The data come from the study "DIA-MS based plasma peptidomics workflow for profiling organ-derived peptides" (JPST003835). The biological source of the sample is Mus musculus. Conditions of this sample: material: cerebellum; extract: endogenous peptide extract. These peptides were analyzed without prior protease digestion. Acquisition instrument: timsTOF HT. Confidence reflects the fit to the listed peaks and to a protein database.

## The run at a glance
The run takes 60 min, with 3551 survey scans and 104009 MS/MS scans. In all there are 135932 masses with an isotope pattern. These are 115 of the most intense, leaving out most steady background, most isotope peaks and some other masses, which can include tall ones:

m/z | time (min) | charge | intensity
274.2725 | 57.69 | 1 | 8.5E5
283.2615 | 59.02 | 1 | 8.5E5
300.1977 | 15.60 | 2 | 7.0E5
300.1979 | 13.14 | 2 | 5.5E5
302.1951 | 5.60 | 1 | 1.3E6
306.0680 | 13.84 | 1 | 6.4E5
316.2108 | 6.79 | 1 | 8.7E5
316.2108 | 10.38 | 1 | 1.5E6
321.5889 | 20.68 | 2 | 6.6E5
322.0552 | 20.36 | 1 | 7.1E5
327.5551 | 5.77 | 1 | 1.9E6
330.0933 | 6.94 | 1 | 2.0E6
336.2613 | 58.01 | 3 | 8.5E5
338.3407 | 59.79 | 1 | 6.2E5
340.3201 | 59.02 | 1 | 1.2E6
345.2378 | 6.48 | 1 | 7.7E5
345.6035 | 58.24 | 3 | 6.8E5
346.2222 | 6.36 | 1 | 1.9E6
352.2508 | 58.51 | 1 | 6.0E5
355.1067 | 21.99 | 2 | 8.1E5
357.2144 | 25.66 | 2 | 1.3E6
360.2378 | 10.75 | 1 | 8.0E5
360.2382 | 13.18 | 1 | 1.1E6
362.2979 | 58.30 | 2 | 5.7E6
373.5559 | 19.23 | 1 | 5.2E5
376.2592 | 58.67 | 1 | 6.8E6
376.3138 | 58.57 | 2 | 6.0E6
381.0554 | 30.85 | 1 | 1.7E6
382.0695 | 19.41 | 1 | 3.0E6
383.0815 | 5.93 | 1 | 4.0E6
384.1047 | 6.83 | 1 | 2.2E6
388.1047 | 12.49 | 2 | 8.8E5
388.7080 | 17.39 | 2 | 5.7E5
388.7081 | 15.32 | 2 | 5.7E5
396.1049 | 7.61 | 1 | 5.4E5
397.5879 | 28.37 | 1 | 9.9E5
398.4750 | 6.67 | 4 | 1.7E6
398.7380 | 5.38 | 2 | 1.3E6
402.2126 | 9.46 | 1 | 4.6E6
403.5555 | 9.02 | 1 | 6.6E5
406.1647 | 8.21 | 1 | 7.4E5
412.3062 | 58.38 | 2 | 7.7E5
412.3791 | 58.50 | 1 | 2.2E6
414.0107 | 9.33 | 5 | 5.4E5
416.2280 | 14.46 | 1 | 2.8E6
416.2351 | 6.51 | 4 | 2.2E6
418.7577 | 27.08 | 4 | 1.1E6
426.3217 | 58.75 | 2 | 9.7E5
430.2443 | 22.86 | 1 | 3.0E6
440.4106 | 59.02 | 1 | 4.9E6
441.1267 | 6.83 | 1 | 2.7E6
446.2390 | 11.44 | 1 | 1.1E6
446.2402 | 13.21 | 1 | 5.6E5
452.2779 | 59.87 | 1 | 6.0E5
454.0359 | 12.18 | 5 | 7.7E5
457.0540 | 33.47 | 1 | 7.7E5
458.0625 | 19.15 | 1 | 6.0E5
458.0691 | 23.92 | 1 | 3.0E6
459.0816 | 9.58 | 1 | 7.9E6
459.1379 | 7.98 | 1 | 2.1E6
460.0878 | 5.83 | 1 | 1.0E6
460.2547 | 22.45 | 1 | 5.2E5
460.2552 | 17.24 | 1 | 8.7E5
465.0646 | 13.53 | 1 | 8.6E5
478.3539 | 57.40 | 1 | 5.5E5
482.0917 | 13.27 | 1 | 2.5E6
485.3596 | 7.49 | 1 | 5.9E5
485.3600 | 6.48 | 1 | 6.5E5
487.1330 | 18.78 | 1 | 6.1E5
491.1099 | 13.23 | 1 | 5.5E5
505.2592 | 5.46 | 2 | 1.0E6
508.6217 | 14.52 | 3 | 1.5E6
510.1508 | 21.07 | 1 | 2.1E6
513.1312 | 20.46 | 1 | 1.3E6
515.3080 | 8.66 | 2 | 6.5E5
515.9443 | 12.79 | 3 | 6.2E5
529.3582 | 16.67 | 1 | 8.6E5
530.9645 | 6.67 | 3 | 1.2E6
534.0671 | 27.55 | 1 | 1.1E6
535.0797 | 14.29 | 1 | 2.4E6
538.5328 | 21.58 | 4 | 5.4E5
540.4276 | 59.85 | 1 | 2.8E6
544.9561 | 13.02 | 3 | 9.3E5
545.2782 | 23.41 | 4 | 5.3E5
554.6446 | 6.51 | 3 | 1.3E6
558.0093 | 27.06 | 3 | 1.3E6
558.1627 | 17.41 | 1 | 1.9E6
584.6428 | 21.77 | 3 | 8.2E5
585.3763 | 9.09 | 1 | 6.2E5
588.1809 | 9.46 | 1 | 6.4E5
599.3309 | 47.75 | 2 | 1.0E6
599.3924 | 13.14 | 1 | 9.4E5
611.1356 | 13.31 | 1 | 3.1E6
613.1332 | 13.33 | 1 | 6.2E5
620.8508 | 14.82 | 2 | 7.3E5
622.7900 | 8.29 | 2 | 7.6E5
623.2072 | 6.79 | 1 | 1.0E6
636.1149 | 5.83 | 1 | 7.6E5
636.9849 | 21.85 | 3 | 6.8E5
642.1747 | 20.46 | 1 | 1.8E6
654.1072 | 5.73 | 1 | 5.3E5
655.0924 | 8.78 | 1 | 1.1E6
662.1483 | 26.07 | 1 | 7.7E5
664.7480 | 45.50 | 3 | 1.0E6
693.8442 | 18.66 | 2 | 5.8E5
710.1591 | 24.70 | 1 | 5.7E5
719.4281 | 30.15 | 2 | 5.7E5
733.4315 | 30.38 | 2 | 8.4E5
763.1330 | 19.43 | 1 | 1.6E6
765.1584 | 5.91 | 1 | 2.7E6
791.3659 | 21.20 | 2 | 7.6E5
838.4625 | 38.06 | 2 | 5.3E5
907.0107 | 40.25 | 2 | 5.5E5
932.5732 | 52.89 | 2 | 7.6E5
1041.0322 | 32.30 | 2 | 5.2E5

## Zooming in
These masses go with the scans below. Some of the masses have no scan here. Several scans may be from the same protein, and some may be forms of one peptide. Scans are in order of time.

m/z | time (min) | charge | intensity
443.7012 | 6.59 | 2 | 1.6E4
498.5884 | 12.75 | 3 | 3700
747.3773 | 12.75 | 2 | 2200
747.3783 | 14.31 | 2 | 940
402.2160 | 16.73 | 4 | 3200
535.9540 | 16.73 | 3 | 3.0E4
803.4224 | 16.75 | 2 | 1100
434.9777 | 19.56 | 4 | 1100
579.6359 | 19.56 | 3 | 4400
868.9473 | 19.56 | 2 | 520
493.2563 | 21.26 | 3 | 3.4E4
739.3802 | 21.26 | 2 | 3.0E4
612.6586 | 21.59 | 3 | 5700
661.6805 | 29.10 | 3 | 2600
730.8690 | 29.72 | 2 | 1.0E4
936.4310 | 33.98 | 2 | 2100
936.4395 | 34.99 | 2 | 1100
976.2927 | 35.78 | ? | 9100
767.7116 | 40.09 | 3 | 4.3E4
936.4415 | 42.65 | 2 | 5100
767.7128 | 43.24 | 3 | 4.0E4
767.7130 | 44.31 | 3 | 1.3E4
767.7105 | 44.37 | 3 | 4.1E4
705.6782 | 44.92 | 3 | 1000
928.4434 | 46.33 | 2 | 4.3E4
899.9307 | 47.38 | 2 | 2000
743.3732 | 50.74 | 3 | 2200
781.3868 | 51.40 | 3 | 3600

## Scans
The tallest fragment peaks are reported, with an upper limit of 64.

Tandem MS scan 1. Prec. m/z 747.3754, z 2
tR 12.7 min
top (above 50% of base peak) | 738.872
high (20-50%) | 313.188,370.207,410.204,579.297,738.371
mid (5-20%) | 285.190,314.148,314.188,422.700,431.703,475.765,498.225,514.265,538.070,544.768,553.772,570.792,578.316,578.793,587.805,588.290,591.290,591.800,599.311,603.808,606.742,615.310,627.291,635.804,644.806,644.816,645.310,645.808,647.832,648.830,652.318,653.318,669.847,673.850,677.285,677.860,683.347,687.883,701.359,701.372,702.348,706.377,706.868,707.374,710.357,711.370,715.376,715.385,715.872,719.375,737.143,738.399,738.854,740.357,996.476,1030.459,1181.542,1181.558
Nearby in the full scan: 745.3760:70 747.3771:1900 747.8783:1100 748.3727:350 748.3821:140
Plausible peptides: {"QALGGATKDM(ox)GKMLG": "85%", "QALGGATKDMGKM(ox)LG": "15%"}
Too few site-determining ions to place the modification firmly.
Fragment annotation for the leading candidate:
| m/z | ion |
|---|---|
| 285.190 | a(3) |
| 313.188 | b(3) |
| 370.207 | b(4) |
| 410.204 | b(5)-NH3 |
| 553.772 | y(11)-H2O²⁺ |
| 578.793 | b(12)-H2O²⁺ |
| 587.805 | b(12)²⁺ |
| 591.290 | y(12)²⁺ |
| 599.311 | b(7) |
| 644.806 | b(13)-NH3²⁺ |
| 645.310 | b(13)-NH3²⁺ isotope |
| 645.808 | b(13)-NH3²⁺ 2nd isotope |
| 647.832 | y(13)²⁺ |
| 652.318 | y(6) |
| 653.318 | b(13)²⁺ |
| 683.347 | y(14)²⁺ |
| 701.359 | b(14)-NH3²⁺ |
| 715.376 | precursor-CH4SO²⁺ |
| 738.371 | precursor-H2O²⁺ |
| 738.854 | precursor-NH3²⁺ |
| 996.476 | y(9) |
| 1181.558 | y(12) |

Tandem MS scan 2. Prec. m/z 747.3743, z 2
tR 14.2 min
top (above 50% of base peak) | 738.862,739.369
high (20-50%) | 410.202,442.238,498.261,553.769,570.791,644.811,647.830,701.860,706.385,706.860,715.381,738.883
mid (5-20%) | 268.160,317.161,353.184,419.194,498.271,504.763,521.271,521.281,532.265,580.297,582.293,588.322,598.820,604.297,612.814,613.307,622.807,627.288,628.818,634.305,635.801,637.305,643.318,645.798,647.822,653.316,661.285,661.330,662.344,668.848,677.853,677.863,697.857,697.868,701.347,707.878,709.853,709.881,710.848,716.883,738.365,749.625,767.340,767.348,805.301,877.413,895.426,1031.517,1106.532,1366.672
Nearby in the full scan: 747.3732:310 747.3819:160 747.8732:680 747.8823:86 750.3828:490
Plausible peptides: {"QALGGATKDMGKM(ox)LG": "75%", "QALGGATKDM(ox)GKMLG": "20%"}
Too few site-determining ions to place the modification firmly.
Fragment annotation for the leading candidate:
| m/z | ion |
|---|---|
| 317.161 | internal MGK |
| 353.184 | b(4)-NH3 |
| 410.202 | b(5)-NH3 |
| 498.271 | b(6) |
| 521.271 | y(5) |
| 553.769 | y(11)-H2O²⁺ |
| 570.791 | b(12)-H2O²⁺ |
| 582.293 | b(7)-NH3 |
| 644.811 | b(13)-NH3²⁺ |
| 647.830 | y(13)²⁺ |
| 653.316 | b(13)²⁺ |
| 701.347 | b(14)-NH3²⁺ |
| 709.853 | b(14)²⁺ |
| 738.365 | precursor-H2O²⁺ |
| 738.862 | precursor-NH3²⁺ |
| 739.369 | precursor-NH3²⁺ isotope |
| 767.340 | y(7) |
| 877.413 | y(8)-H2O |
| 895.426 | y(8) |
| 1106.532 | y(11)-H2O |

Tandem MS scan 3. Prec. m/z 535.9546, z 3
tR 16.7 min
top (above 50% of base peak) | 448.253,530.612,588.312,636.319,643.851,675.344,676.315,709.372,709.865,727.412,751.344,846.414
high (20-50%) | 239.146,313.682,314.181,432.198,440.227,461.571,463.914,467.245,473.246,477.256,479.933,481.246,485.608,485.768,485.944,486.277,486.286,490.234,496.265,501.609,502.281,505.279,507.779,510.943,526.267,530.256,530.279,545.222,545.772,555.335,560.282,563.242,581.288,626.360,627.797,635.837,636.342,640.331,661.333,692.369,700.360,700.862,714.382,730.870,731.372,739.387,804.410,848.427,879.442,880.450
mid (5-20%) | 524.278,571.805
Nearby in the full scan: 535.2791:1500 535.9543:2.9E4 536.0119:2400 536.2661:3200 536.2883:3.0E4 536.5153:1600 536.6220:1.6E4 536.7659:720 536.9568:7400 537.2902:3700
Compared with scan 1, the neutral mass is about 112.11 Da heavier. Shifted by that mass, divided by the ion's charge: that scan's b(12)²⁺ to 643.851 (b(13)²⁺ here), b(13)²⁺ to 709.372 (b(14)²⁺ here), y(14)²⁺ to 739.387 (y(15)²⁺ here).
Plausible peptides: {"KQALGGATKDMGKMLG": "99%"}
Fragment annotation:
| m/z | ion |
|---|---|
| 239.146 | b(2)-H2O |
| 313.682 | b(7)²⁺ |
| 440.227 | y(8)²⁺ |
| 448.253 | y(4) |
| 477.256 | b(10)-NH3²⁺ |
| 485.768 | b(10)²⁺ |
| 505.279 | y(5) |
| 526.267 | y(10)²⁺ |
| 530.279 | precursor-NH3³⁺ |
| 545.772 | y(11)-H2O²⁺ |
| 555.335 | b(6) |
| 626.360 | b(7) |
| 636.319 | y(6) |
| 643.851 | b(13)²⁺ |
| 675.344 | y(14)²⁺ |
| 700.360 | b(14)-H2O²⁺ |
| 700.862 | b(14)-NH3²⁺ |
| 709.372 | b(14)²⁺ |
| 727.412 | b(8) |
| 730.870 | y(15)-NH3²⁺ |
| 731.372 | y(15)-NH3²⁺ isotope |
| 739.387 | y(15)²⁺ |
| 751.344 | y(7) |
| 879.442 | y(8) |
| 880.450 | y(8) isotope |

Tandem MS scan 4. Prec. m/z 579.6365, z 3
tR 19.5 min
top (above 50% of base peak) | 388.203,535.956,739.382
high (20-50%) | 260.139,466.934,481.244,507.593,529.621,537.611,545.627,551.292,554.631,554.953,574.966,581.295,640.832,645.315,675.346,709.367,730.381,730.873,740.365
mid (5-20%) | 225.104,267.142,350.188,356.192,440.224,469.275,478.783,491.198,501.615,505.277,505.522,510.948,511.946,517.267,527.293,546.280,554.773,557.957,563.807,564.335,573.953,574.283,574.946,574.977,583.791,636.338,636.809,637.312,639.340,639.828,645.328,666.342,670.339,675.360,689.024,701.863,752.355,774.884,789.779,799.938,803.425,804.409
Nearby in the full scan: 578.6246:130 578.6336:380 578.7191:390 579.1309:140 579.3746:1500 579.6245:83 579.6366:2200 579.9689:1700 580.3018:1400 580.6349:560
Compared with scan 3, this peptide measures about 131.05 Da heavier. The peaks in common include scan 3's y(5), y(8)²⁺, y(14)²⁺ and y(15)²⁺. Moved by the same mass, divided by the ion's charge: scan 3's b(10)²⁺ to 551.292 (b(11)²⁺ here), b(13)²⁺ to 709.367 (b(14)²⁺ here), b(14)²⁺ to 774.884 (b(15)²⁺ here).
Plausible peptides: {"MKQALGGATKDMGKMLG": "99%"}
Fragment annotation:
| m/z | ion |
|---|---|
| 260.139 | b(2) |
| 388.203 | b(3) |
| 440.224 | y(8)²⁺ |
| 505.277 | y(5) |
| 517.267 | y(10)-H2O²⁺ |
| 551.292 | b(11)²⁺ |
| 554.773 | y(11)²⁺ |
| 573.953 | precursor-NH3³⁺ |
| 574.283 | y(12)-H2O²⁺ |
| 636.809 | b(13)-NH3²⁺ |
| 637.312 | b(13)-NH3²⁺ isotope |
| 639.828 | y(13)²⁺ |
| 645.315 | b(13)²⁺ |
| 666.342 | y(14)-H2O²⁺ |
| 675.346 | y(14)²⁺ |
| 709.367 | b(14)²⁺ |
| 730.381 | y(15)-H2O²⁺ |
| 730.873 | y(15)-NH3²⁺ |
| 739.382 | y(15)²⁺ |
| 740.365 | b(8)-NH3 |
| 774.884 | b(15)²⁺ |
| 803.425 | y(16)²⁺ |

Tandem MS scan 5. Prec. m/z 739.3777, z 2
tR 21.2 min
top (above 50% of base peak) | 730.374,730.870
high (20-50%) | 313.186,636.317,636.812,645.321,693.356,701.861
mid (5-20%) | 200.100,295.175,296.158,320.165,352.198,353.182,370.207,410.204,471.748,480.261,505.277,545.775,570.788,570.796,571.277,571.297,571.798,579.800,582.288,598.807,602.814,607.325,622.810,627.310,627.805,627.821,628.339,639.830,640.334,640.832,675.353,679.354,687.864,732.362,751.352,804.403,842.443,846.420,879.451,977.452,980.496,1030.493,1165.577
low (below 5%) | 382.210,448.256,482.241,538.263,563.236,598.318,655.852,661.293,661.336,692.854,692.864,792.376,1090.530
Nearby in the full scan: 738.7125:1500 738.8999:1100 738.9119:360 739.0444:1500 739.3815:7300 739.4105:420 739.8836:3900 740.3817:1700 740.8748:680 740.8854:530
Against scan 1, the neutral mass is about 16.00 Da lighter. The peaks in common include that scan's b(3) and b(4). Moved by the same mass, divided by the ion's charge: scan 1's b(12)²⁺ to 579.800, b(13)²⁺ to 645.321, y(6) to 636.317, y(9) to 980.496, y(12) to 1165.577.
Plausible peptides: {"QALGGATKDMGKMLG": "99%"}
Fragment annotation:
| m/z | ion |
|---|---|
| 200.100 | b(2) |
| 295.175 | b(3)-H2O |
| 296.158 | b(3)-NH3 |
| 313.186 | b(3) |
| 320.165 | y(3) |
| 352.198 | b(4)-H2O |
| 353.182 | b(4)-NH3 |
| 370.207 | b(4) |
| 410.204 | b(5)-NH3 |
| 448.256 | y(4) |
| 480.261 | b(6)-H2O |
| 482.241 | y(9)-NH3²⁺ |
| 505.277 | y(5) |
| 545.775 | y(11)-H2O²⁺ |
| 570.796 | b(12)-H2O²⁺ |
| 571.277 | b(12)-NH3²⁺ |
| 571.297 | b(12)-H2O²⁺ isotope |
| 571.798 | b(12)-H2O²⁺ 2nd isotope |
| 579.800 | b(12)²⁺ |
| 582.288 | b(7)-NH3 |
| 636.317 | y(6) |
| 636.812 | b(13)-NH3²⁺ |
| 639.830 | y(13)²⁺ |
| 640.334 | y(13)²⁺ isotope |
| 640.832 | y(13)²⁺ 2nd isotope |
| 645.321 | b(13)²⁺ |
| 675.353 | y(14)²⁺ |
| 692.854 | b(14)-H2O²⁺ |
| 693.356 | b(14)-NH3²⁺ |
| 701.861 | b(14)²⁺ |
| 730.374 | precursor-H2O²⁺ |
| 730.870 | precursor-NH3²⁺ |
| 751.352 | y(7) |
| 842.443 | b(9) |
| 879.451 | y(8) |
| 980.496 | y(9) |
| 1030.493 | b(11) |
| 1090.530 | y(11)-H2O |
| 1165.577 | y(12) |

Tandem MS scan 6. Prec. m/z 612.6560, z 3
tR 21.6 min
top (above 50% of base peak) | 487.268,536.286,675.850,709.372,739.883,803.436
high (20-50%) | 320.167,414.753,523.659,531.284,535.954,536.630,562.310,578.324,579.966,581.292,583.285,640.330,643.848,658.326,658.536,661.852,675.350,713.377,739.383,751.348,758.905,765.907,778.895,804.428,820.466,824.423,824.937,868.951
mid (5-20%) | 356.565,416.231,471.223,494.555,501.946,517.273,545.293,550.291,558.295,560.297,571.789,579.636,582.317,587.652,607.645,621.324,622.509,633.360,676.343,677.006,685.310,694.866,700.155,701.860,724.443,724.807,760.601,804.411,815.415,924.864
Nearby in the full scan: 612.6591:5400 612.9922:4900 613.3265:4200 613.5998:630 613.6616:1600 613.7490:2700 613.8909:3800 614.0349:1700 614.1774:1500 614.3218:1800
Against scan 4, this peptide measures about 99.06 Da heavier. Shared peaks include that scan's y(14)²⁺, y(15)²⁺ and y(16)²⁺. Shifted by that mass, divided by the ion's charge: that scan's b(3) to 487.268 (b(4) here), b(14)²⁺ to 758.905 (b(15)²⁺ here), b(15)²⁺ to 824.423 (b(16)²⁺ here).
Plausible peptides: {"VMKQALGGATKDMGKMLG": "99%"}
Fragment annotation:
| m/z | ion |
|---|---|
| 320.167 | y(3) |
| 487.268 | b(4) |
| 535.954 | y(16)³⁺ |
| 536.286 | y(16)³⁺ isotope |
| 579.636 | y(17)³⁺ |
| 583.285 | y(12)²⁺ |
| 675.350 | y(14)²⁺ |
| 694.866 | b(14)²⁺ |
| 739.383 | y(15)²⁺ |
| 739.883 | y(15)²⁺ isotope |
| 751.348 | y(7) |
| 758.905 | b(15)²⁺ |
| 803.436 | y(16)²⁺ |
| 815.415 | b(16)-H2O²⁺ |
| 824.423 | b(16)²⁺ |
| 868.951 | y(17)²⁺ |

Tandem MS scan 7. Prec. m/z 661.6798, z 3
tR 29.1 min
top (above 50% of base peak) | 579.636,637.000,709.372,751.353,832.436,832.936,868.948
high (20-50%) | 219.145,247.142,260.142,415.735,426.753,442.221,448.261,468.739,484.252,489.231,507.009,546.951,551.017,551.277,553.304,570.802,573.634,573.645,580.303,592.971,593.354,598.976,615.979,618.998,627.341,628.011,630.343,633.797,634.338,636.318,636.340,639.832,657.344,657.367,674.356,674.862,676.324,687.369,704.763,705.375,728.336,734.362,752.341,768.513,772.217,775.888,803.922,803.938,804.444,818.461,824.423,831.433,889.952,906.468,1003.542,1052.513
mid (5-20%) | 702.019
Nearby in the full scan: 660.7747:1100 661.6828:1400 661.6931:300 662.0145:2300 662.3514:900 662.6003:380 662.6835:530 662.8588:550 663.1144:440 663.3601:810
Compared with scan 6, the neutral mass is about 147.07 Da heavier. The peaks in common include scan 6's y(7), y(17)²⁺ and y(17)³⁺. Moved by the same mass, divided by the ion's charge: that scan's b(4) to 634.338 (b(5) here), b(15)²⁺ to 832.436 (b(16)²⁺ here).
Plausible peptides: {"FVMKQALGGATKDMGKMLG": "99%"}
Fragment annotation:
| m/z | ion |
|---|---|
| 247.142 | b(2) |
| 448.261 | y(4) |
| 579.636 | y(17)³⁺ |
| 634.338 | b(5) |
| 636.318 | y(6) |
| 639.832 | y(13)²⁺ |
| 674.356 | b(13)²⁺ |
| 674.862 | b(13)²⁺ isotope |
| 687.369 | b(6)-H2O |
| 705.375 | b(6) |
| 751.353 | y(7) |
| 818.461 | b(7) |
| 832.436 | b(16)²⁺ |
| 832.936 | b(16)²⁺ isotope |
| 868.948 | y(17)²⁺ |
| 1003.542 | b(10) |

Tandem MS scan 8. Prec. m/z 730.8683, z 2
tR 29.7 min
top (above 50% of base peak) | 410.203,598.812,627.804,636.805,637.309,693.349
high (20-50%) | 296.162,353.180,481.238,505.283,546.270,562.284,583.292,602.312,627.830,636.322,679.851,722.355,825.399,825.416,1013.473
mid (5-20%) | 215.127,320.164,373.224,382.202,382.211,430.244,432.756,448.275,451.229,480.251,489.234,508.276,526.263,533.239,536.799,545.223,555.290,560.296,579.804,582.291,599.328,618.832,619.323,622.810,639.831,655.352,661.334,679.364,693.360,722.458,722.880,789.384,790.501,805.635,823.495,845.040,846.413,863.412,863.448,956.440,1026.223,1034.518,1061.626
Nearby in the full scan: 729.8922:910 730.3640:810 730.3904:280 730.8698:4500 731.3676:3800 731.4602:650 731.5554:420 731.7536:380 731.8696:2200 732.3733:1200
Against scan 5, this peptide measures about 17.02 Da lighter. The peaks in common include that scan's y(3), y(5), y(6) and y(13)²⁺. Shifted by that mass, divided by the ion's charge: that scan's b(3) to 296.162, b(4) to 353.180, b(9) to 825.416, b(11) to 1013.473, b(13)²⁺ to 636.805.
Plausible peptides: {"(pyro)-QALGGATKDMGKMLG": "99%"}
Fragment annotation:
| m/z | ion |
|---|---|
| 296.162 | b(3) |
| 320.164 | y(3) |
| 353.180 | b(4) |
| 373.224 | internal KML |
| 382.211 | a(5) |
| 410.203 | b(5) |
| 481.238 | b(6) |
| 505.283 | y(5) |
| 526.263 | y(10)²⁺ |
| 546.270 | y(11)-NH3²⁺ |
| 562.284 | b(12)-H2O²⁺ |
| 582.291 | b(7) |
| 583.292 | y(12)²⁺ |
| 627.804 | b(13)-H2O²⁺ |
| 636.322 | y(6) |
| 636.805 | b(13)²⁺ |
| 637.309 | b(13)²⁺ isotope |
| 639.831 | y(13)²⁺ |
| 693.349 | b(14)²⁺ |
| 693.360 | b(8)-NH3 |
| 722.355 | precursor-NH3²⁺ |
| 825.416 | b(9) |
| 956.440 | b(10) |
| 1013.473 | b(11) |
| 1034.518 | y(10)-NH3 |

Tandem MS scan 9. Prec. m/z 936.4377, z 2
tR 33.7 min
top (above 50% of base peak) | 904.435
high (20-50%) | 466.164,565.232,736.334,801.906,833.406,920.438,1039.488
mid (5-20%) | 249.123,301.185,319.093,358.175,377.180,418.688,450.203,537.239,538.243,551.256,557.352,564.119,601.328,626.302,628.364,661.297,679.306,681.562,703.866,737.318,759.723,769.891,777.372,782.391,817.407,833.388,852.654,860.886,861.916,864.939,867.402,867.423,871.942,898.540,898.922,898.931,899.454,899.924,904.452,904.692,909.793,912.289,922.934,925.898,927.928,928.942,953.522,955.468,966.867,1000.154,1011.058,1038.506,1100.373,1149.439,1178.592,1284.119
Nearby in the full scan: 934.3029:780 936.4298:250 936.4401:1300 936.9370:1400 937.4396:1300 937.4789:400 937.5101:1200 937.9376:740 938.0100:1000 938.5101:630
Plausible peptides: {"(ac)-M(ox)EFVMKQALGGATKDMG": "99%"}
Fragment annotation:
| m/z | ion |
|---|---|
| 301.185 | internal ATK |
| 319.093 | b(2) |
| 450.203 | y(4) |
| 466.164 | b(3) |
| 537.239 | a(4) |
| 551.256 | y(5) |
| 565.232 | b(4) |
| 661.297 | y(7)-H2O |
| 679.306 | y(7) |
| 703.866 | y(14)²⁺ |
| 736.334 | y(8) |
| 833.406 | b(15)²⁺ |
| 898.922 | b(16)²⁺ |
| 904.435 | precursor-CH4SO²⁺ |
| 920.438 | y(10) |
| 927.928 | precursor-NH3²⁺ |

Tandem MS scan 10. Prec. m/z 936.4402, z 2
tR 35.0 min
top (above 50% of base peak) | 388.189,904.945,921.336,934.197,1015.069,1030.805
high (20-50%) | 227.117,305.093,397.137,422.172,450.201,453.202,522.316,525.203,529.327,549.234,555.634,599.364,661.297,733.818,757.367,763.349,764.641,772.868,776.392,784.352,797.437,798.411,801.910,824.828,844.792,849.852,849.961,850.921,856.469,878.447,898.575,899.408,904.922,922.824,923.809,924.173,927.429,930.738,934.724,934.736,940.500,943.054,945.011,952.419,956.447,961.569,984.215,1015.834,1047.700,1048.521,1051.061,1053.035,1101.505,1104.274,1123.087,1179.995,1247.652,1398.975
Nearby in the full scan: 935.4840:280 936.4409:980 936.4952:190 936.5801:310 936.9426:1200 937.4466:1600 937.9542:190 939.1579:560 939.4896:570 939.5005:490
Plausible peptides: {"(ac)-MEFVM(ox)KQALGGATKDMG": "85%"}
Fragment annotation:
| m/z | ion |
|---|---|
| 422.172 | a(3) |
| 450.201 | y(4) |
| 549.234 | b(4) |
| 661.297 | y(7)-H2O |
| 776.392 | y(15)-H2O²⁺ |
| 927.429 | precursor-H2O²⁺ |
| 952.419 | b(7) |
| 1048.521 | y(11) |

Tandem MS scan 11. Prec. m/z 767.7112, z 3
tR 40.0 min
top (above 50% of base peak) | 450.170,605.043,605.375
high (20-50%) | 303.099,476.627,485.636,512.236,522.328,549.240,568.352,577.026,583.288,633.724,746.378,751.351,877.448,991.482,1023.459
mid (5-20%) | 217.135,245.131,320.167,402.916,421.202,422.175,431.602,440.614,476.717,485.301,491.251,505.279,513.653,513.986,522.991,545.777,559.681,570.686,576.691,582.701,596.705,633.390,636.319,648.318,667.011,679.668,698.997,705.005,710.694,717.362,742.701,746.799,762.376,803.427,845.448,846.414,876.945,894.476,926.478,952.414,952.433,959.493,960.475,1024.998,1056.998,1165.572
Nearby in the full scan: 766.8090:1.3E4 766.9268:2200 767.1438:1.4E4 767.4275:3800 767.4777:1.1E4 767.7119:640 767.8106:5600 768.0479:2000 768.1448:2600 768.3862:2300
Against scan 7, this peptide measures about 318.09 Da heavier. Recurring here: scan 7's y(6) and y(7). Moved by the same mass, divided by the ion's charge: that scan's b(5) to 952.433 (b(7) here), b(6) to 1023.459 (b(8) here), b(16)²⁺ to 991.482 (b(18)²⁺ here).
Plausible peptides: {"(ac)-MEFVM(ox)KQALGGATKDMGKMLG": "99%"}
Fragment annotation:
| m/z | ion |
|---|---|
| 303.099 | b(2) |
| 320.167 | y(3) |
| 422.175 | a(3) |
| 450.170 | b(3) |
| 476.717 | b(7)²⁺ |
| 505.279 | y(5) |
| 512.236 | b(8)²⁺ |
| 545.777 | y(11)-H2O²⁺ |
| 549.240 | b(4) |
| 583.288 | y(12)²⁺ |
| 636.319 | y(6) |
| 667.011 | y(19)³⁺ |
| 746.378 | precursor-CH4SO³⁺ |
| 751.351 | y(7) |
| 803.427 | y(16)²⁺ |
| 876.945 | y(17)²⁺ |
| 877.448 | y(17)²⁺ isotope |
| 894.476 | y(18)-CH4SO²⁺ |
| 926.478 | y(18)²⁺ |
| 952.433 | b(7) |
| 991.482 | b(18)²⁺ |
| 1023.459 | b(8) |
| 1056.998 | b(19)²⁺ |
| 1165.572 | y(12) |

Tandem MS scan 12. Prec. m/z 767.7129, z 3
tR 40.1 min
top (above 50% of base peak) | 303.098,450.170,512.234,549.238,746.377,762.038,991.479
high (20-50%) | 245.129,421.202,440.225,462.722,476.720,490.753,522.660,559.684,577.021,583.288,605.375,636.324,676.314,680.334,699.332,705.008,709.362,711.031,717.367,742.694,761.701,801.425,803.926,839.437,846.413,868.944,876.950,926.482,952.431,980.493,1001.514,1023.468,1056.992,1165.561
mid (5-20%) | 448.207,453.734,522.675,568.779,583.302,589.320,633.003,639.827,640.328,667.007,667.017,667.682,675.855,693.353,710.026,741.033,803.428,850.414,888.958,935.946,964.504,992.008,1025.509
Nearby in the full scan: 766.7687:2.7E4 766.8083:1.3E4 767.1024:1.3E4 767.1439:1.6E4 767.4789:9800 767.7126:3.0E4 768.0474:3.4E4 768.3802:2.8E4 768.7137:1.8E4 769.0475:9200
Same precursor as scan 11 and at about the same time. Recurring here: scan 11's b(19)²⁺, y(6), y(12), y(12)²⁺, y(16)²⁺, y(17)²⁺, y(18)²⁺ and y(19)³⁺.
Plausible peptides: {"(ac)-MEFVM(ox)KQALGGATKDMGKMLG": "99%"}
Fragment annotation:
| m/z | ion |
|---|---|
| 303.098 | b(2) |
| 440.225 | y(8)²⁺ |
| 448.207 | internal MGKM |
| 450.170 | b(3) |
| 476.720 | b(7)²⁺ |
| 490.753 | y(9)²⁺ |
| 512.234 | b(8)²⁺ |
| 549.238 | b(4) |
| 568.779 | b(9)²⁺ |
| 583.288 | y(12)²⁺ |
| 636.324 | y(6) |
| 639.827 | y(13)²⁺ |
| 640.328 | y(13)²⁺ isotope |
| 667.007 | y(19)³⁺ |
| 710.026 | y(20)³⁺ |
| 746.377 | precursor-CH4SO³⁺ |
| 761.701 | precursor-H2O³⁺ |
| 762.038 | precursor-NH3³⁺ |
| 803.428 | y(16)²⁺ |
| 803.926 | y(16)²⁺ isotope |
| 876.950 | y(17)²⁺ |
| 926.482 | y(18)²⁺ |
| 952.431 | b(7) |
| 980.493 | y(9) |
| 991.479 | b(18)²⁺ |
| 1023.468 | b(8) |
| 1056.992 | b(19)²⁺ |
| 1165.561 | y(12) |

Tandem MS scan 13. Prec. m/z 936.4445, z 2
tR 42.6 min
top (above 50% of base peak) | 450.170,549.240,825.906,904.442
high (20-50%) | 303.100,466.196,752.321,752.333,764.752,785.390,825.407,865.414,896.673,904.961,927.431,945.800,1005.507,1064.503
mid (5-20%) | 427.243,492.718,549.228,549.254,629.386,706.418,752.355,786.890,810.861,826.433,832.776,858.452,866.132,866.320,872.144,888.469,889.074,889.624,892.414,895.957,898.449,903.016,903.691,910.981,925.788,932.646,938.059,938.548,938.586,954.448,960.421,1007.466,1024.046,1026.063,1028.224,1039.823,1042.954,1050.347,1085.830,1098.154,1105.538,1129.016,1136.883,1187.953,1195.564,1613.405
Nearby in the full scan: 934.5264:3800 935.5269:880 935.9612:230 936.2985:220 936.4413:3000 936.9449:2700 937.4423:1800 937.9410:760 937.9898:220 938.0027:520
Compared with scan 11, this peptide measures about 429.24 Da lighter. Recurring here: that scan's b(2), b(3) and b(4).
Plausible peptides: {"(ac)-MEFVMKQALGGATKDM(ox)G": "99%"}
Fragment annotation:
| m/z | ion |
|---|---|
| 303.100 | b(2) |
| 450.170 | b(3) |
| 466.196 | y(4) |
| 549.228 | y(5)-H2O |
| 549.240 | b(4) |
| 752.321 | y(8) |
| 785.390 | y(15)²⁺ |
| 825.407 | b(15)²⁺ |
| 825.906 | b(15)²⁺ isotope |
| 865.414 | y(9) |
| 904.442 | precursor-CH4SO²⁺ |
| 927.431 | precursor-H2O²⁺ |
| 1007.466 | b(8) |
| 1064.503 | y(11) |

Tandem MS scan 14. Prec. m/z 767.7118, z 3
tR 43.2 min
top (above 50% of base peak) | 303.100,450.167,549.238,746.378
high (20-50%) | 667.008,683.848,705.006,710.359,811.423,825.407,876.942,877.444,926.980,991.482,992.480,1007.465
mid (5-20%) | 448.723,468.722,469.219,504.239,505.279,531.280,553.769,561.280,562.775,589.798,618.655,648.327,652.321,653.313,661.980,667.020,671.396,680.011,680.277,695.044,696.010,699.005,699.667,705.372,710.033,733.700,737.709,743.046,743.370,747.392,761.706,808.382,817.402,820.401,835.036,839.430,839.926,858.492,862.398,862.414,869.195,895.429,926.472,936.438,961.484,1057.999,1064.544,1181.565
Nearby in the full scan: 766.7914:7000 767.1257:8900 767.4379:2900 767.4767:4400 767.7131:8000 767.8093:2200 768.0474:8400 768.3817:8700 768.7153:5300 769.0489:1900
The same precursor as scan 11, but 3 min later. A modification may sit on another residue here, which would move the fragments between the two sites. Shared peaks include scan 11's b(2), b(3), b(4), b(18)²⁺, y(5), y(17)²⁺, y(18)²⁺ and y(19)³⁺.
Plausible peptides: {"(ac)-MEFVMKQALGGATKDM(ox)GKMLG": "95%"}
Fragment annotation:
| m/z | ion |
|---|---|
| 303.100 | b(2) |
| 450.167 | b(3) |
| 468.722 | b(7)²⁺ |
| 504.239 | b(8)²⁺ |
| 505.279 | y(5) |
| 549.238 | b(4) |
| 553.769 | y(11)-H2O²⁺ |
| 562.775 | y(11)²⁺ |
| 652.321 | y(6) |
| 653.313 | b(12)²⁺ |
| 667.008 | y(19)³⁺ |
| 680.277 | b(5) |
| 746.378 | precursor-CH4SO³⁺ |
| 761.706 | precursor-H2O³⁺ |
| 808.382 | b(6) |
| 811.423 | y(16)²⁺ |
| 825.407 | b(15)²⁺ |
| 876.942 | y(17)²⁺ |
| 877.444 | y(8)-H2O |
| 895.429 | y(8) |
| 926.472 | y(18)²⁺ |
| 926.980 | y(18)²⁺ isotope |
| 936.438 | b(7) |
| 991.482 | b(18)²⁺ |
| 1007.465 | b(8) |
| 1064.544 | y(20)²⁺ |
| 1181.565 | y(12) |

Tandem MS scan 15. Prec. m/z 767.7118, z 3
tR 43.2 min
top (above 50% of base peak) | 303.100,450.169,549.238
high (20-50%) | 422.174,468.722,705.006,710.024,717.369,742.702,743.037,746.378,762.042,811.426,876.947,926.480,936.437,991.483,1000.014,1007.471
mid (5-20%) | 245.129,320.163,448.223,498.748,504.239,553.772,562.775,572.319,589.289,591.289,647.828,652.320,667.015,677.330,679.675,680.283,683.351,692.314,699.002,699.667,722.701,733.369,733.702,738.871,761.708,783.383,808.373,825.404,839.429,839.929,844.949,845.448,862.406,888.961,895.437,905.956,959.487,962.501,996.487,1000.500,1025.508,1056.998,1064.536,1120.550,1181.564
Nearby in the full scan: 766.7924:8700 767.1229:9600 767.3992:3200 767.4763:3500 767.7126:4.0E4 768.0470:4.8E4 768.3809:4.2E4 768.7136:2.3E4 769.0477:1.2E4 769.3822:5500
The same precursor as scan 14 and at about the same time. Recurring here: scan 14's y(8), y(11)²⁺, y(12), y(16)²⁺, y(17)²⁺, y(18)²⁺, y(19)³⁺ and y(20)²⁺.
Plausible peptides: {"(ac)-MEFVMKQALGGATKDM(ox)GKMLG": "75%", "(ac)-MEFVMKQALGGATKDMGKM(ox)LG": "20%"}
Too few site-determining ions to place the modification firmly.
Fragment annotation for the leading candidate:
| m/z | ion |
|---|---|
| 303.100 | b(2) |
| 320.163 | y(3) |
| 422.174 | a(3) |
| 448.223 | y(8)²⁺ |
| 450.169 | b(3) |
| 468.722 | b(7)²⁺ |
| 498.748 | y(9)²⁺ |
| 504.239 | b(8)²⁺ |
| 549.238 | b(4) |
| 553.772 | y(11)-H2O²⁺ |
| 562.775 | y(11)²⁺ |
| 589.289 | b(10)²⁺ |
| 591.289 | y(12)²⁺ |
| 647.828 | y(13)²⁺ |
| 652.320 | y(6) |
| 667.015 | y(19)³⁺ |
| 680.283 | b(5) |
| 683.351 | y(14)²⁺ |
| 710.024 | y(20)³⁺ |
| 738.871 | y(15)-NH3²⁺ |
| 746.378 | precursor-CH4SO³⁺ |
| 761.708 | precursor-H2O³⁺ |
| 762.042 | precursor-NH3³⁺ |
| 808.373 | b(6) |
| 811.426 | y(16)²⁺ |
| 825.404 | b(15)²⁺ |
| 844.949 | y(17)-CH4SO²⁺ |
| 845.448 | y(17)-CH4SO²⁺ isotope |
| 876.947 | y(17)²⁺ |
| 895.437 | y(8) |
| 926.480 | y(18)²⁺ |
| 936.437 | b(7) |
| 991.483 | b(18)²⁺ |
| 996.487 | y(9) |
| 1000.014 | y(19)²⁺ |
| 1007.471 | b(8) |
| 1056.998 | b(19)²⁺ |
| 1064.536 | y(20)²⁺ |
| 1120.550 | b(9) |
| 1181.564 | y(12) |

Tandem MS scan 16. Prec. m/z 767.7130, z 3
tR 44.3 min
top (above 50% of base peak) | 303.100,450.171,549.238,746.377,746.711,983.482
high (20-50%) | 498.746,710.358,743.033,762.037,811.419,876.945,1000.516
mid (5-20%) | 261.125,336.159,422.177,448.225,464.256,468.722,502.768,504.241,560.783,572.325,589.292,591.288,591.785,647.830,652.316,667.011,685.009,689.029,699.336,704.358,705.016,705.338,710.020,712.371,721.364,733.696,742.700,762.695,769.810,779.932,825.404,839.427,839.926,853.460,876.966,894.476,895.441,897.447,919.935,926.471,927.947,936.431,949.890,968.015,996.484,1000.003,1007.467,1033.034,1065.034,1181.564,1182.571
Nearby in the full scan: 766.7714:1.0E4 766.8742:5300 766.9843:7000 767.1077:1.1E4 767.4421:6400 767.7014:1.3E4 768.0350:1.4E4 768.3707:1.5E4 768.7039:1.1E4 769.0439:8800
Same precursor as scan 12, but 4 min later. A modification may sit on another residue here, which would move the fragments between the two sites. Shared peaks include that scan's b(2), b(3), b(4), y(17)²⁺, y(18)²⁺, y(19)³⁺ and y(20)³⁺.
Plausible peptides: {"(ac)-MEFVMKQALGGATKDMGKM(ox)LG": "90%", "(ac)-MEFVMKQALGGATKDM(ox)GKMLG": "10%"}
Too few site-determining ions to place the modification firmly.
Fragment annotation for the leading candidate:
| m/z | ion |
|---|---|
| 261.125 | internal M(ox)L |
| 303.100 | b(2) |
| 336.159 | y(3) |
| 422.177 | a(3) |
| 448.225 | y(8)²⁺ |
| 450.171 | b(3) |
| 464.256 | y(4) |
| 468.722 | b(7)²⁺ |
| 498.746 | y(9)²⁺ |
| 504.241 | b(8)²⁺ |
| 549.238 | b(4) |
| 560.783 | b(9)²⁺ |
| 589.292 | b(10)²⁺ |
| 591.288 | y(12)²⁺ |
| 591.785 | y(12)²⁺ isotope |
| 647.830 | y(13)²⁺ |
| 652.316 | y(6) |
| 667.011 | y(19)³⁺ |
| 710.020 | y(20)³⁺ |
| 710.358 | y(20)³⁺ isotope |
| 746.377 | precursor-CH4SO³⁺ |
| 746.711 | precursor-CH4SO³⁺ isotope |
| 762.037 | precursor-NH3³⁺ |
| 811.419 | y(16)²⁺ |
| 825.404 | b(15)²⁺ |
| 876.945 | y(17)²⁺ |
| 894.476 | y(18)-CH4SO²⁺ |
| 895.441 | y(8) |
| 926.471 | y(18)²⁺ |
| 936.431 | b(7) |
| 968.015 | y(19)-CH4SO²⁺ |
| 983.482 | b(18)²⁺ |
| 996.484 | y(9) |
| 1000.003 | y(19)²⁺ |
| 1007.467 | b(8) |
| 1181.564 | y(12) |
| 1182.571 | y(12) isotope |

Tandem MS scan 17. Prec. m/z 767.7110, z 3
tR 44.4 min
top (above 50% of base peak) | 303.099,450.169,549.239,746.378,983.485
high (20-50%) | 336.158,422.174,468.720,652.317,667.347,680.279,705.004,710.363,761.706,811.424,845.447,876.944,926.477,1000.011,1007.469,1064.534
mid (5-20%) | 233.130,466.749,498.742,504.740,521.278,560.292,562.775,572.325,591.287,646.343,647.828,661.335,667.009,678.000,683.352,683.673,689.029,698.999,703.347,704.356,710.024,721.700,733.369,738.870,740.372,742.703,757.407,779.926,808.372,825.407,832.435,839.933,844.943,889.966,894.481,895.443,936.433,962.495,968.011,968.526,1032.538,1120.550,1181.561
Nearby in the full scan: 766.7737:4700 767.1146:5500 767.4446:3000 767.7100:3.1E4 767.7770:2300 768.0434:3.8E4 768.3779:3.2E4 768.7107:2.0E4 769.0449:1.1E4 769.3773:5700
The same precursor as scan 11, but 4 min later. A modification may sit on another residue here, which would move the fragments between the two sites. Recurring here: that scan's b(2), b(3), b(4), y(17)²⁺, y(18)²⁺ and y(19)³⁺.
Plausible peptides: {"(ac)-MEFVMKQALGGATKDMGKM(ox)LG": "95%", "(ac)-MEFVMKQALGGATKDM(ox)GKMLG": "5%"}
Too few site-determining ions to place the modification firmly.
Fragment annotation for the leading candidate:
| m/z | ion |
|---|---|
| 303.099 | b(2) |
| 336.158 | y(3) |
| 422.174 | a(3) |
| 450.169 | b(3) |
| 466.749 | y(9)-CH4SO²⁺ |
| 468.720 | b(7)²⁺ |
| 498.742 | y(9)²⁺ |
| 521.278 | y(5) |
| 549.239 | b(4) |
| 562.775 | y(11)²⁺ |
| 591.287 | y(12)²⁺ |
| 647.828 | y(13)²⁺ |
| 652.317 | y(6) |
| 667.009 | y(19)³⁺ |
| 667.347 | y(19)³⁺ isotope |
| 680.279 | b(5) |
| 683.352 | y(14)²⁺ |
| 703.347 | y(7)-CH4SO |
| 710.024 | y(20)³⁺ |
| 710.363 | y(20)³⁺ isotope |
| 738.870 | y(15)-NH3²⁺ |
| 746.378 | precursor-CH4SO³⁺ |
| 761.706 | precursor-H2O³⁺ |
| 808.372 | b(6) |
| 811.424 | y(16)²⁺ |
| 825.407 | b(15)²⁺ |
| 844.943 | y(17)-CH4SO²⁺ |
| 845.447 | y(17)-CH4SO²⁺ isotope |
| 876.944 | y(17)²⁺ |
| 894.481 | y(18)-CH4SO²⁺ |
| 895.443 | y(8) |
| 926.477 | y(18)²⁺ |
| 936.433 | b(7) |
| 968.011 | y(19)-CH4SO²⁺ |
| 983.485 | b(18)²⁺ |
| 1000.011 | y(19)²⁺ |
| 1007.469 | b(8) |
| 1032.538 | y(20)-CH4SO²⁺ |
| 1064.534 | y(20)²⁺ |
| 1120.550 | b(9) |
| 1181.561 | y(12) |

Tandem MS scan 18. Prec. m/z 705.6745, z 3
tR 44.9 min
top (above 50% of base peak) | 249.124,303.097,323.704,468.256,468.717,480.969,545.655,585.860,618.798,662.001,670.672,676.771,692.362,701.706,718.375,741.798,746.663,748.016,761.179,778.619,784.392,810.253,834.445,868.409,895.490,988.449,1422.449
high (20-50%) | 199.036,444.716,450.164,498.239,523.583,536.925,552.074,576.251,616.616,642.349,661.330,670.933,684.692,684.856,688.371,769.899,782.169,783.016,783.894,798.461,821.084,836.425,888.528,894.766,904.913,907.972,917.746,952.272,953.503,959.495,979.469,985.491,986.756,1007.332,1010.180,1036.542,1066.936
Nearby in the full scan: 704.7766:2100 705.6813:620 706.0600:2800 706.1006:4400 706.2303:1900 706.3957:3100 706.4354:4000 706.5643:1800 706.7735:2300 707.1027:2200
Against scan 17, the neutral mass is about 186.11 Da lighter. The peaks in common include scan 17's b(2), b(3) and b(7)²⁺. Shifted by that mass, divided by the ion's charge: scan 17's y(12)²⁺ to 498.239 (y(10)²⁺ here), y(16)²⁺ to 718.375 (y(14)²⁺ here), y(17)²⁺ to 783.894 (y(15)²⁺ here).
Plausible peptides: {"(ac)-MEFVMKQALGGATKDMGKM": "90%"}
Fragment annotation:
| m/z | ion |
|---|---|
| 303.097 | b(2) |
| 450.164 | b(3) |
| 468.717 | b(7)²⁺ |
| 498.239 | y(10)²⁺ |
| 718.375 | y(14)²⁺ |
| 783.894 | y(15)²⁺ |
| 784.392 | y(15)²⁺ isotope |

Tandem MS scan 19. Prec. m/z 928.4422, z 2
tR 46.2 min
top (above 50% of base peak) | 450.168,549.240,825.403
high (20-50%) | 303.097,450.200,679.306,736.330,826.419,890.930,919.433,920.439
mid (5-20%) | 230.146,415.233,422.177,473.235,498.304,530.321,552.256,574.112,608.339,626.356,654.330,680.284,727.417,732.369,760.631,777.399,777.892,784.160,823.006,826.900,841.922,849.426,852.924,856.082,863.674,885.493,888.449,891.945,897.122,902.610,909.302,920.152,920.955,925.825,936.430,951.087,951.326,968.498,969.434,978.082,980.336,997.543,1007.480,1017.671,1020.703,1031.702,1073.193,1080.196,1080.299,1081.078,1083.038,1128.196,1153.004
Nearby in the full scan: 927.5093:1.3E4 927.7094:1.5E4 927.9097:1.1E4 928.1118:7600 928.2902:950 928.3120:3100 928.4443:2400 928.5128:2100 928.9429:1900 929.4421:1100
Against scan 9, the neutral mass is about 15.99 Da lighter. Shared peaks include scan 9's y(4), y(7), y(8) and y(10). Shifted by that mass, divided by the ion's charge: that scan's b(2) to 303.097, b(3) to 450.168, b(4) to 549.240, b(15)²⁺ to 825.403, b(16)²⁺ to 890.930.
Plausible peptides: {"(ac)-MEFVMKQALGGATKDMG": "99%"}
Fragment annotation:
| m/z | ion |
|---|---|
| 303.097 | b(2) |
| 422.177 | a(3) |
| 450.168 | b(3) |
| 450.200 | y(4) |
| 549.240 | b(4) |
| 552.256 | b(9)-NH3²⁺ |
| 654.330 | y(13)²⁺ |
| 679.306 | y(7) |
| 680.284 | b(5) |
| 736.330 | y(8) |
| 777.399 | y(15)²⁺ |
| 825.403 | b(15)²⁺ |
| 841.922 | y(16)²⁺ |
| 849.426 | y(9) |
| 890.930 | b(16)²⁺ |
| 919.433 | precursor-H2O²⁺ |
| 920.439 | y(10) |
| 936.430 | b(7) |
| 1007.480 | b(8) |

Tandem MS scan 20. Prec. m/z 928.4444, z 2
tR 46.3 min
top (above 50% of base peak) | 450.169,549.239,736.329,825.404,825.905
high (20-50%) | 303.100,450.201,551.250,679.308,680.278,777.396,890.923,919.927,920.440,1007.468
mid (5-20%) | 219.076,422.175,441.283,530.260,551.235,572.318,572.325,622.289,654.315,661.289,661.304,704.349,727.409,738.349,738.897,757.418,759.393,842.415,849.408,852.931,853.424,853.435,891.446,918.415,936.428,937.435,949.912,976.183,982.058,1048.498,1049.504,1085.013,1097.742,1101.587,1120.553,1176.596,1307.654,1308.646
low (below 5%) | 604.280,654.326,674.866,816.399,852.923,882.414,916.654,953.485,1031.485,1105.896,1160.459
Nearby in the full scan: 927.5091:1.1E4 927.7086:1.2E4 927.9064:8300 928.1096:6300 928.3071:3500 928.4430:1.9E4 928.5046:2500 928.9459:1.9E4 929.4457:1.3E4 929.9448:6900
Same precursor as scan 19 and at about the same time. Recurring here: that scan's b(15)²⁺, b(16)²⁺, y(4), y(7), y(8), y(9), y(13)²⁺ and y(15)²⁺.
Plausible peptides: {"(ac)-MEFVMKQALGGATKDMG": "99%"}
Fragment annotation:
| m/z | ion |
|---|---|
| 303.100 | b(2) |
| 422.175 | a(3) |
| 441.283 | internal KQAL |
| 450.169 | b(3) |
| 450.201 | y(4) |
| 549.239 | b(4) |
| 551.250 | y(5) |
| 604.280 | y(6)-H2O |
| 622.289 | y(6) |
| 654.326 | y(13)²⁺ |
| 679.308 | y(7) |
| 680.278 | b(5) |
| 736.329 | y(8) |
| 777.396 | y(15)²⁺ |
| 816.399 | b(15)-H2O²⁺ |
| 825.404 | b(15)²⁺ |
| 825.905 | b(15)²⁺ isotope |
| 849.408 | y(9) |
| 882.414 | b(16)-NH3²⁺ |
| 890.923 | b(16)²⁺ |
| 918.415 | b(7)-H2O |
| 919.927 | precursor-NH3²⁺ |
| 936.428 | b(7) |
| 1007.468 | b(8) |
| 1031.485 | y(11)-NH3 |
| 1048.498 | y(11) |
| 1049.504 | y(11) isotope |
| 1120.553 | b(9) |
| 1176.596 | y(12) |
| 1307.654 | y(13) |

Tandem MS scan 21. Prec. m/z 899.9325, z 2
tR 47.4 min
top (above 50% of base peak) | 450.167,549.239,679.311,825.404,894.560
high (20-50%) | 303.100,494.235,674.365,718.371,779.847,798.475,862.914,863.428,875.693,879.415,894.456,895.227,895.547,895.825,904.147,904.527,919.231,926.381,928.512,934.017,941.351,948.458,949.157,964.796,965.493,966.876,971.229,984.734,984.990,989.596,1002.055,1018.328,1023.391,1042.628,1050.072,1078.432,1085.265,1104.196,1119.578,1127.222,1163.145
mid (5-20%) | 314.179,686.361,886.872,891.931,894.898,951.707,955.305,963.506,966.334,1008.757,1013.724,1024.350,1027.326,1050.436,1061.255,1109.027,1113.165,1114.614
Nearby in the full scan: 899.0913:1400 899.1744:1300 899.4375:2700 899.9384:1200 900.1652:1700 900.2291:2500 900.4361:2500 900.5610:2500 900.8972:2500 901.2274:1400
Relative to scan 19, the neutral mass is about 57.02 Da lighter. The peaks in common include scan 19's b(2), b(3), b(4) and b(15)²⁺. Moved by the same mass: that scan's y(8) to 679.311 (y(7) here), y(10) to 863.428 (y(9) here).
Plausible peptides: {"(ac)-MEFVMKQALGGATKDM": "99%"}
Fragment annotation:
| m/z | ion |
|---|---|
| 303.100 | b(2) |
| 450.167 | b(3) |
| 494.235 | y(4) |
| 549.239 | b(4) |
| 679.311 | y(7) |
| 825.404 | b(15)²⁺ |
| 863.428 | y(9) |
| 1119.578 | y(11) |

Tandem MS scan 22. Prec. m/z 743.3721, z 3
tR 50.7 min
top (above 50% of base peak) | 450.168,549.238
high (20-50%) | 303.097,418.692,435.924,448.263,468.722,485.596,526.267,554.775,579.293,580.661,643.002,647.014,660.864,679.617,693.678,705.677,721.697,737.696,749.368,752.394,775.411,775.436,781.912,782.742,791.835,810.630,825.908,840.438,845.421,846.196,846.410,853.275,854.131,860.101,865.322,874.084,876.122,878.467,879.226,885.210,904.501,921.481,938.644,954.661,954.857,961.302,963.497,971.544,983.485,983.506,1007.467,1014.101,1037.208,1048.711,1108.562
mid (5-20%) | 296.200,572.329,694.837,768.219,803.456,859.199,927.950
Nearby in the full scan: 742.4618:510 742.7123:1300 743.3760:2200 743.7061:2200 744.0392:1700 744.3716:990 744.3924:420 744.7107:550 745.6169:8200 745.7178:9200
Against scan 18, the neutral mass is about 113.09 Da heavier. Recurring here: scan 18's b(2), b(3) and b(7)²⁺. Moved by the same mass, divided by the ion's charge: that scan's y(10)²⁺ to 554.775 (y(11)²⁺ here), y(15)²⁺ to 840.438 (y(16)²⁺ here).
Plausible peptides: {"(ac)-MEFVMKQALGGATKDMGKML": "99%"}
Fragment annotation:
| m/z | ion |
|---|---|
| 303.097 | b(2) |
| 448.263 | y(4) |
| 450.168 | b(3) |
| 468.722 | b(7)²⁺ |
| 526.267 | y(10)²⁺ |
| 549.238 | b(4) |
| 554.775 | y(11)²⁺ |
| 579.293 | y(5) |
| 694.837 | b(13)-H2O²⁺ |
| 737.696 | precursor-NH3³⁺ |
| 840.438 | y(16)²⁺ |
| 963.497 | y(18)²⁺ |
| 983.485 | b(18)²⁺ |
| 1007.467 | b(8) |
| 1108.562 | y(11) |

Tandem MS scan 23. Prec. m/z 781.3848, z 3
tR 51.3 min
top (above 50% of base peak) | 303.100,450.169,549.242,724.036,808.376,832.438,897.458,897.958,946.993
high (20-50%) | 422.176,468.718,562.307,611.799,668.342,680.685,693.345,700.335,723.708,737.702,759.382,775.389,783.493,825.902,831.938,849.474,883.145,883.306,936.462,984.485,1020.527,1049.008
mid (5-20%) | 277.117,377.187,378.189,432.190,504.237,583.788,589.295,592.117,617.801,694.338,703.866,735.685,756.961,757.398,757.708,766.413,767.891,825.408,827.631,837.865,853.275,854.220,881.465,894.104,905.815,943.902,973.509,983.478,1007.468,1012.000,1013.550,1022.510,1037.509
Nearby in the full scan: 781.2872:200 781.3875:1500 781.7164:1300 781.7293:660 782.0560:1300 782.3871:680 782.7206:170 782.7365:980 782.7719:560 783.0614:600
Against scan 22, this peptide measures about 114.04 Da heavier. Recurring here: scan 22's b(2), b(3), b(4), b(7)²⁺, b(8) and b(18)²⁺. Shifted by that mass, divided by the ion's charge: that scan's y(4) to 562.307 (y(6) here), y(5) to 693.345 (y(7) here), y(11)²⁺ to 611.799 (y(13)²⁺ here), y(16)²⁺ to 897.458 (y(18)²⁺ here), y(18)²⁺ to 1020.527 (y(20)²⁺ here).
Plausible peptides: {"(ac)-MEFVMKQALGGATKDMGKMLGG": "99%"}
Fragment annotation:
| m/z | ion |
|---|---|
| 277.117 | internal EF |
| 303.100 | b(2) |
| 377.187 | y(4) |
| 422.176 | a(3) |
| 432.190 | internal KDMG |
| 450.169 | b(3) |
| 468.718 | b(7)²⁺ |
| 504.237 | b(8)²⁺ |
| 549.242 | b(4) |
| 562.307 | y(6) |
| 589.295 | b(10)²⁺ |
| 611.799 | y(13)²⁺ |
| 617.801 | b(11)²⁺ |
| 668.342 | y(14)²⁺ |
| 680.685 | y(20)³⁺ |
| 693.345 | y(7) |
| 703.866 | y(15)²⁺ |
| 759.382 | b(14)-NH3²⁺ |
| 767.891 | b(14)²⁺ |
| 775.389 | precursor-H2O³⁺ |
| 808.376 | b(6) |
| 825.408 | b(15)²⁺ |
| 831.938 | y(17)²⁺ |
| 832.438 | y(17)²⁺ isotope |
| 897.458 | y(18)²⁺ |
| 897.958 | y(18)²⁺ isotope |
| 936.462 | y(9) |
| 946.993 | y(19)²⁺ |
| 983.478 | b(18)²⁺ |
| 1007.468 | b(8) |
| 1012.000 | y(20)-NH3²⁺ |
| 1020.527 | y(20)²⁺ |
| 1037.509 | y(10) |
| 1049.008 | b(19)²⁺ |

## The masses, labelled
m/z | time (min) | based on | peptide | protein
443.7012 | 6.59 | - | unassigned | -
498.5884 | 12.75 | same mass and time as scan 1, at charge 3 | QALGGATKDM(ox)GKMLG (site uncertain) | Cplx1 (or a close relative)
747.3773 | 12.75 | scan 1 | QALGGATKDM(ox)GKMLG (site uncertain) | Cplx1 (or a close relative)
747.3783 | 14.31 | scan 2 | QALGGATKDMGKM(ox)LG (site uncertain) | Cplx1 (or a close relative)
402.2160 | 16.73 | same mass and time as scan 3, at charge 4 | KQALGGATKDMGKMLG | Cplx1 (or a close relative)
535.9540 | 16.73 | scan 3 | KQALGGATKDMGKMLG | Cplx1 (or a close relative)
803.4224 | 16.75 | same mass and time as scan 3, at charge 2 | KQALGGATKDMGKMLG | Cplx1 (or a close relative)
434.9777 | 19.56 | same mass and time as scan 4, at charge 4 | MKQALGGATKDMGKMLG | Cplx1 (or a close relative)
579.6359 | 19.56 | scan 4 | MKQALGGATKDMGKMLG | Cplx1 (or a close relative)
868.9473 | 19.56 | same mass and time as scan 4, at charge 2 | MKQALGGATKDMGKMLG | Cplx1 (or a close relative)
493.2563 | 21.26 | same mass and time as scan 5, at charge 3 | QALGGATKDMGKMLG | Cplx1 (or a close relative)
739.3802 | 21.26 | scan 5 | QALGGATKDMGKMLG | Cplx1 (or a close relative)
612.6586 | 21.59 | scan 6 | VMKQALGGATKDMGKMLG | Cplx1 (or a close relative)
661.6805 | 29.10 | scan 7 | FVMKQALGGATKDMGKMLG | Cplx1 (or a close relative)
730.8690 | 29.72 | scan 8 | (pyro)-QALGGATKDMGKMLG | Cplx1 (or a close relative)
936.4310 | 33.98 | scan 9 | (ac)-M(ox)EFVMKQALGGATKDMG | Cplx1
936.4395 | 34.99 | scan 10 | (ac)-MEFVM(ox)KQALGGATKDMG | Cplx1
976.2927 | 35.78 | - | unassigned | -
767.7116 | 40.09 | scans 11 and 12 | (ac)-MEFVM(ox)KQALGGATKDMGKMLG | Cplx1
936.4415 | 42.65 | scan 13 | (ac)-MEFVMKQALGGATKDM(ox)G | Cplx1
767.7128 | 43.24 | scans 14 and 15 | (ac)-MEFVMKQALGGATKDM(ox)GKMLG | Cplx1
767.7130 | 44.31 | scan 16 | (ac)-MEFVMKQALGGATKDMGKM(ox)LG (site uncertain) | Cplx1
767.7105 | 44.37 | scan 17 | (ac)-MEFVMKQALGGATKDMGKM(ox)LG (site uncertain) | Cplx1
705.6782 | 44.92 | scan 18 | (ac)-MEFVMKQALGGATKDMGKM | Cplx1
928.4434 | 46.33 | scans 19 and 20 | (ac)-MEFVMKQALGGATKDMG | Cplx1
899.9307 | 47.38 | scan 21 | (ac)-MEFVMKQALGGATKDM | Cplx1
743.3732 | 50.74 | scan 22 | (ac)-MEFVMKQALGGATKDMGKML | Cplx1
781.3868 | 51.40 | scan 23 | (ac)-MEFVMKQALGGATKDMGKMLGG | Cplx1

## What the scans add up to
- Scans 1, 2, 3, 4, 5, 6, 7, 8, 9, 10, 11, 12, 13, 14, 15, 16, 17, 18, 19, 20, 21, 22 and 23: 11 peptides of Complexin-1 (Cplx1, P63040). These scans cover residues 1-22 of its 134 residues. 5 of the peptides could also come from a close relative.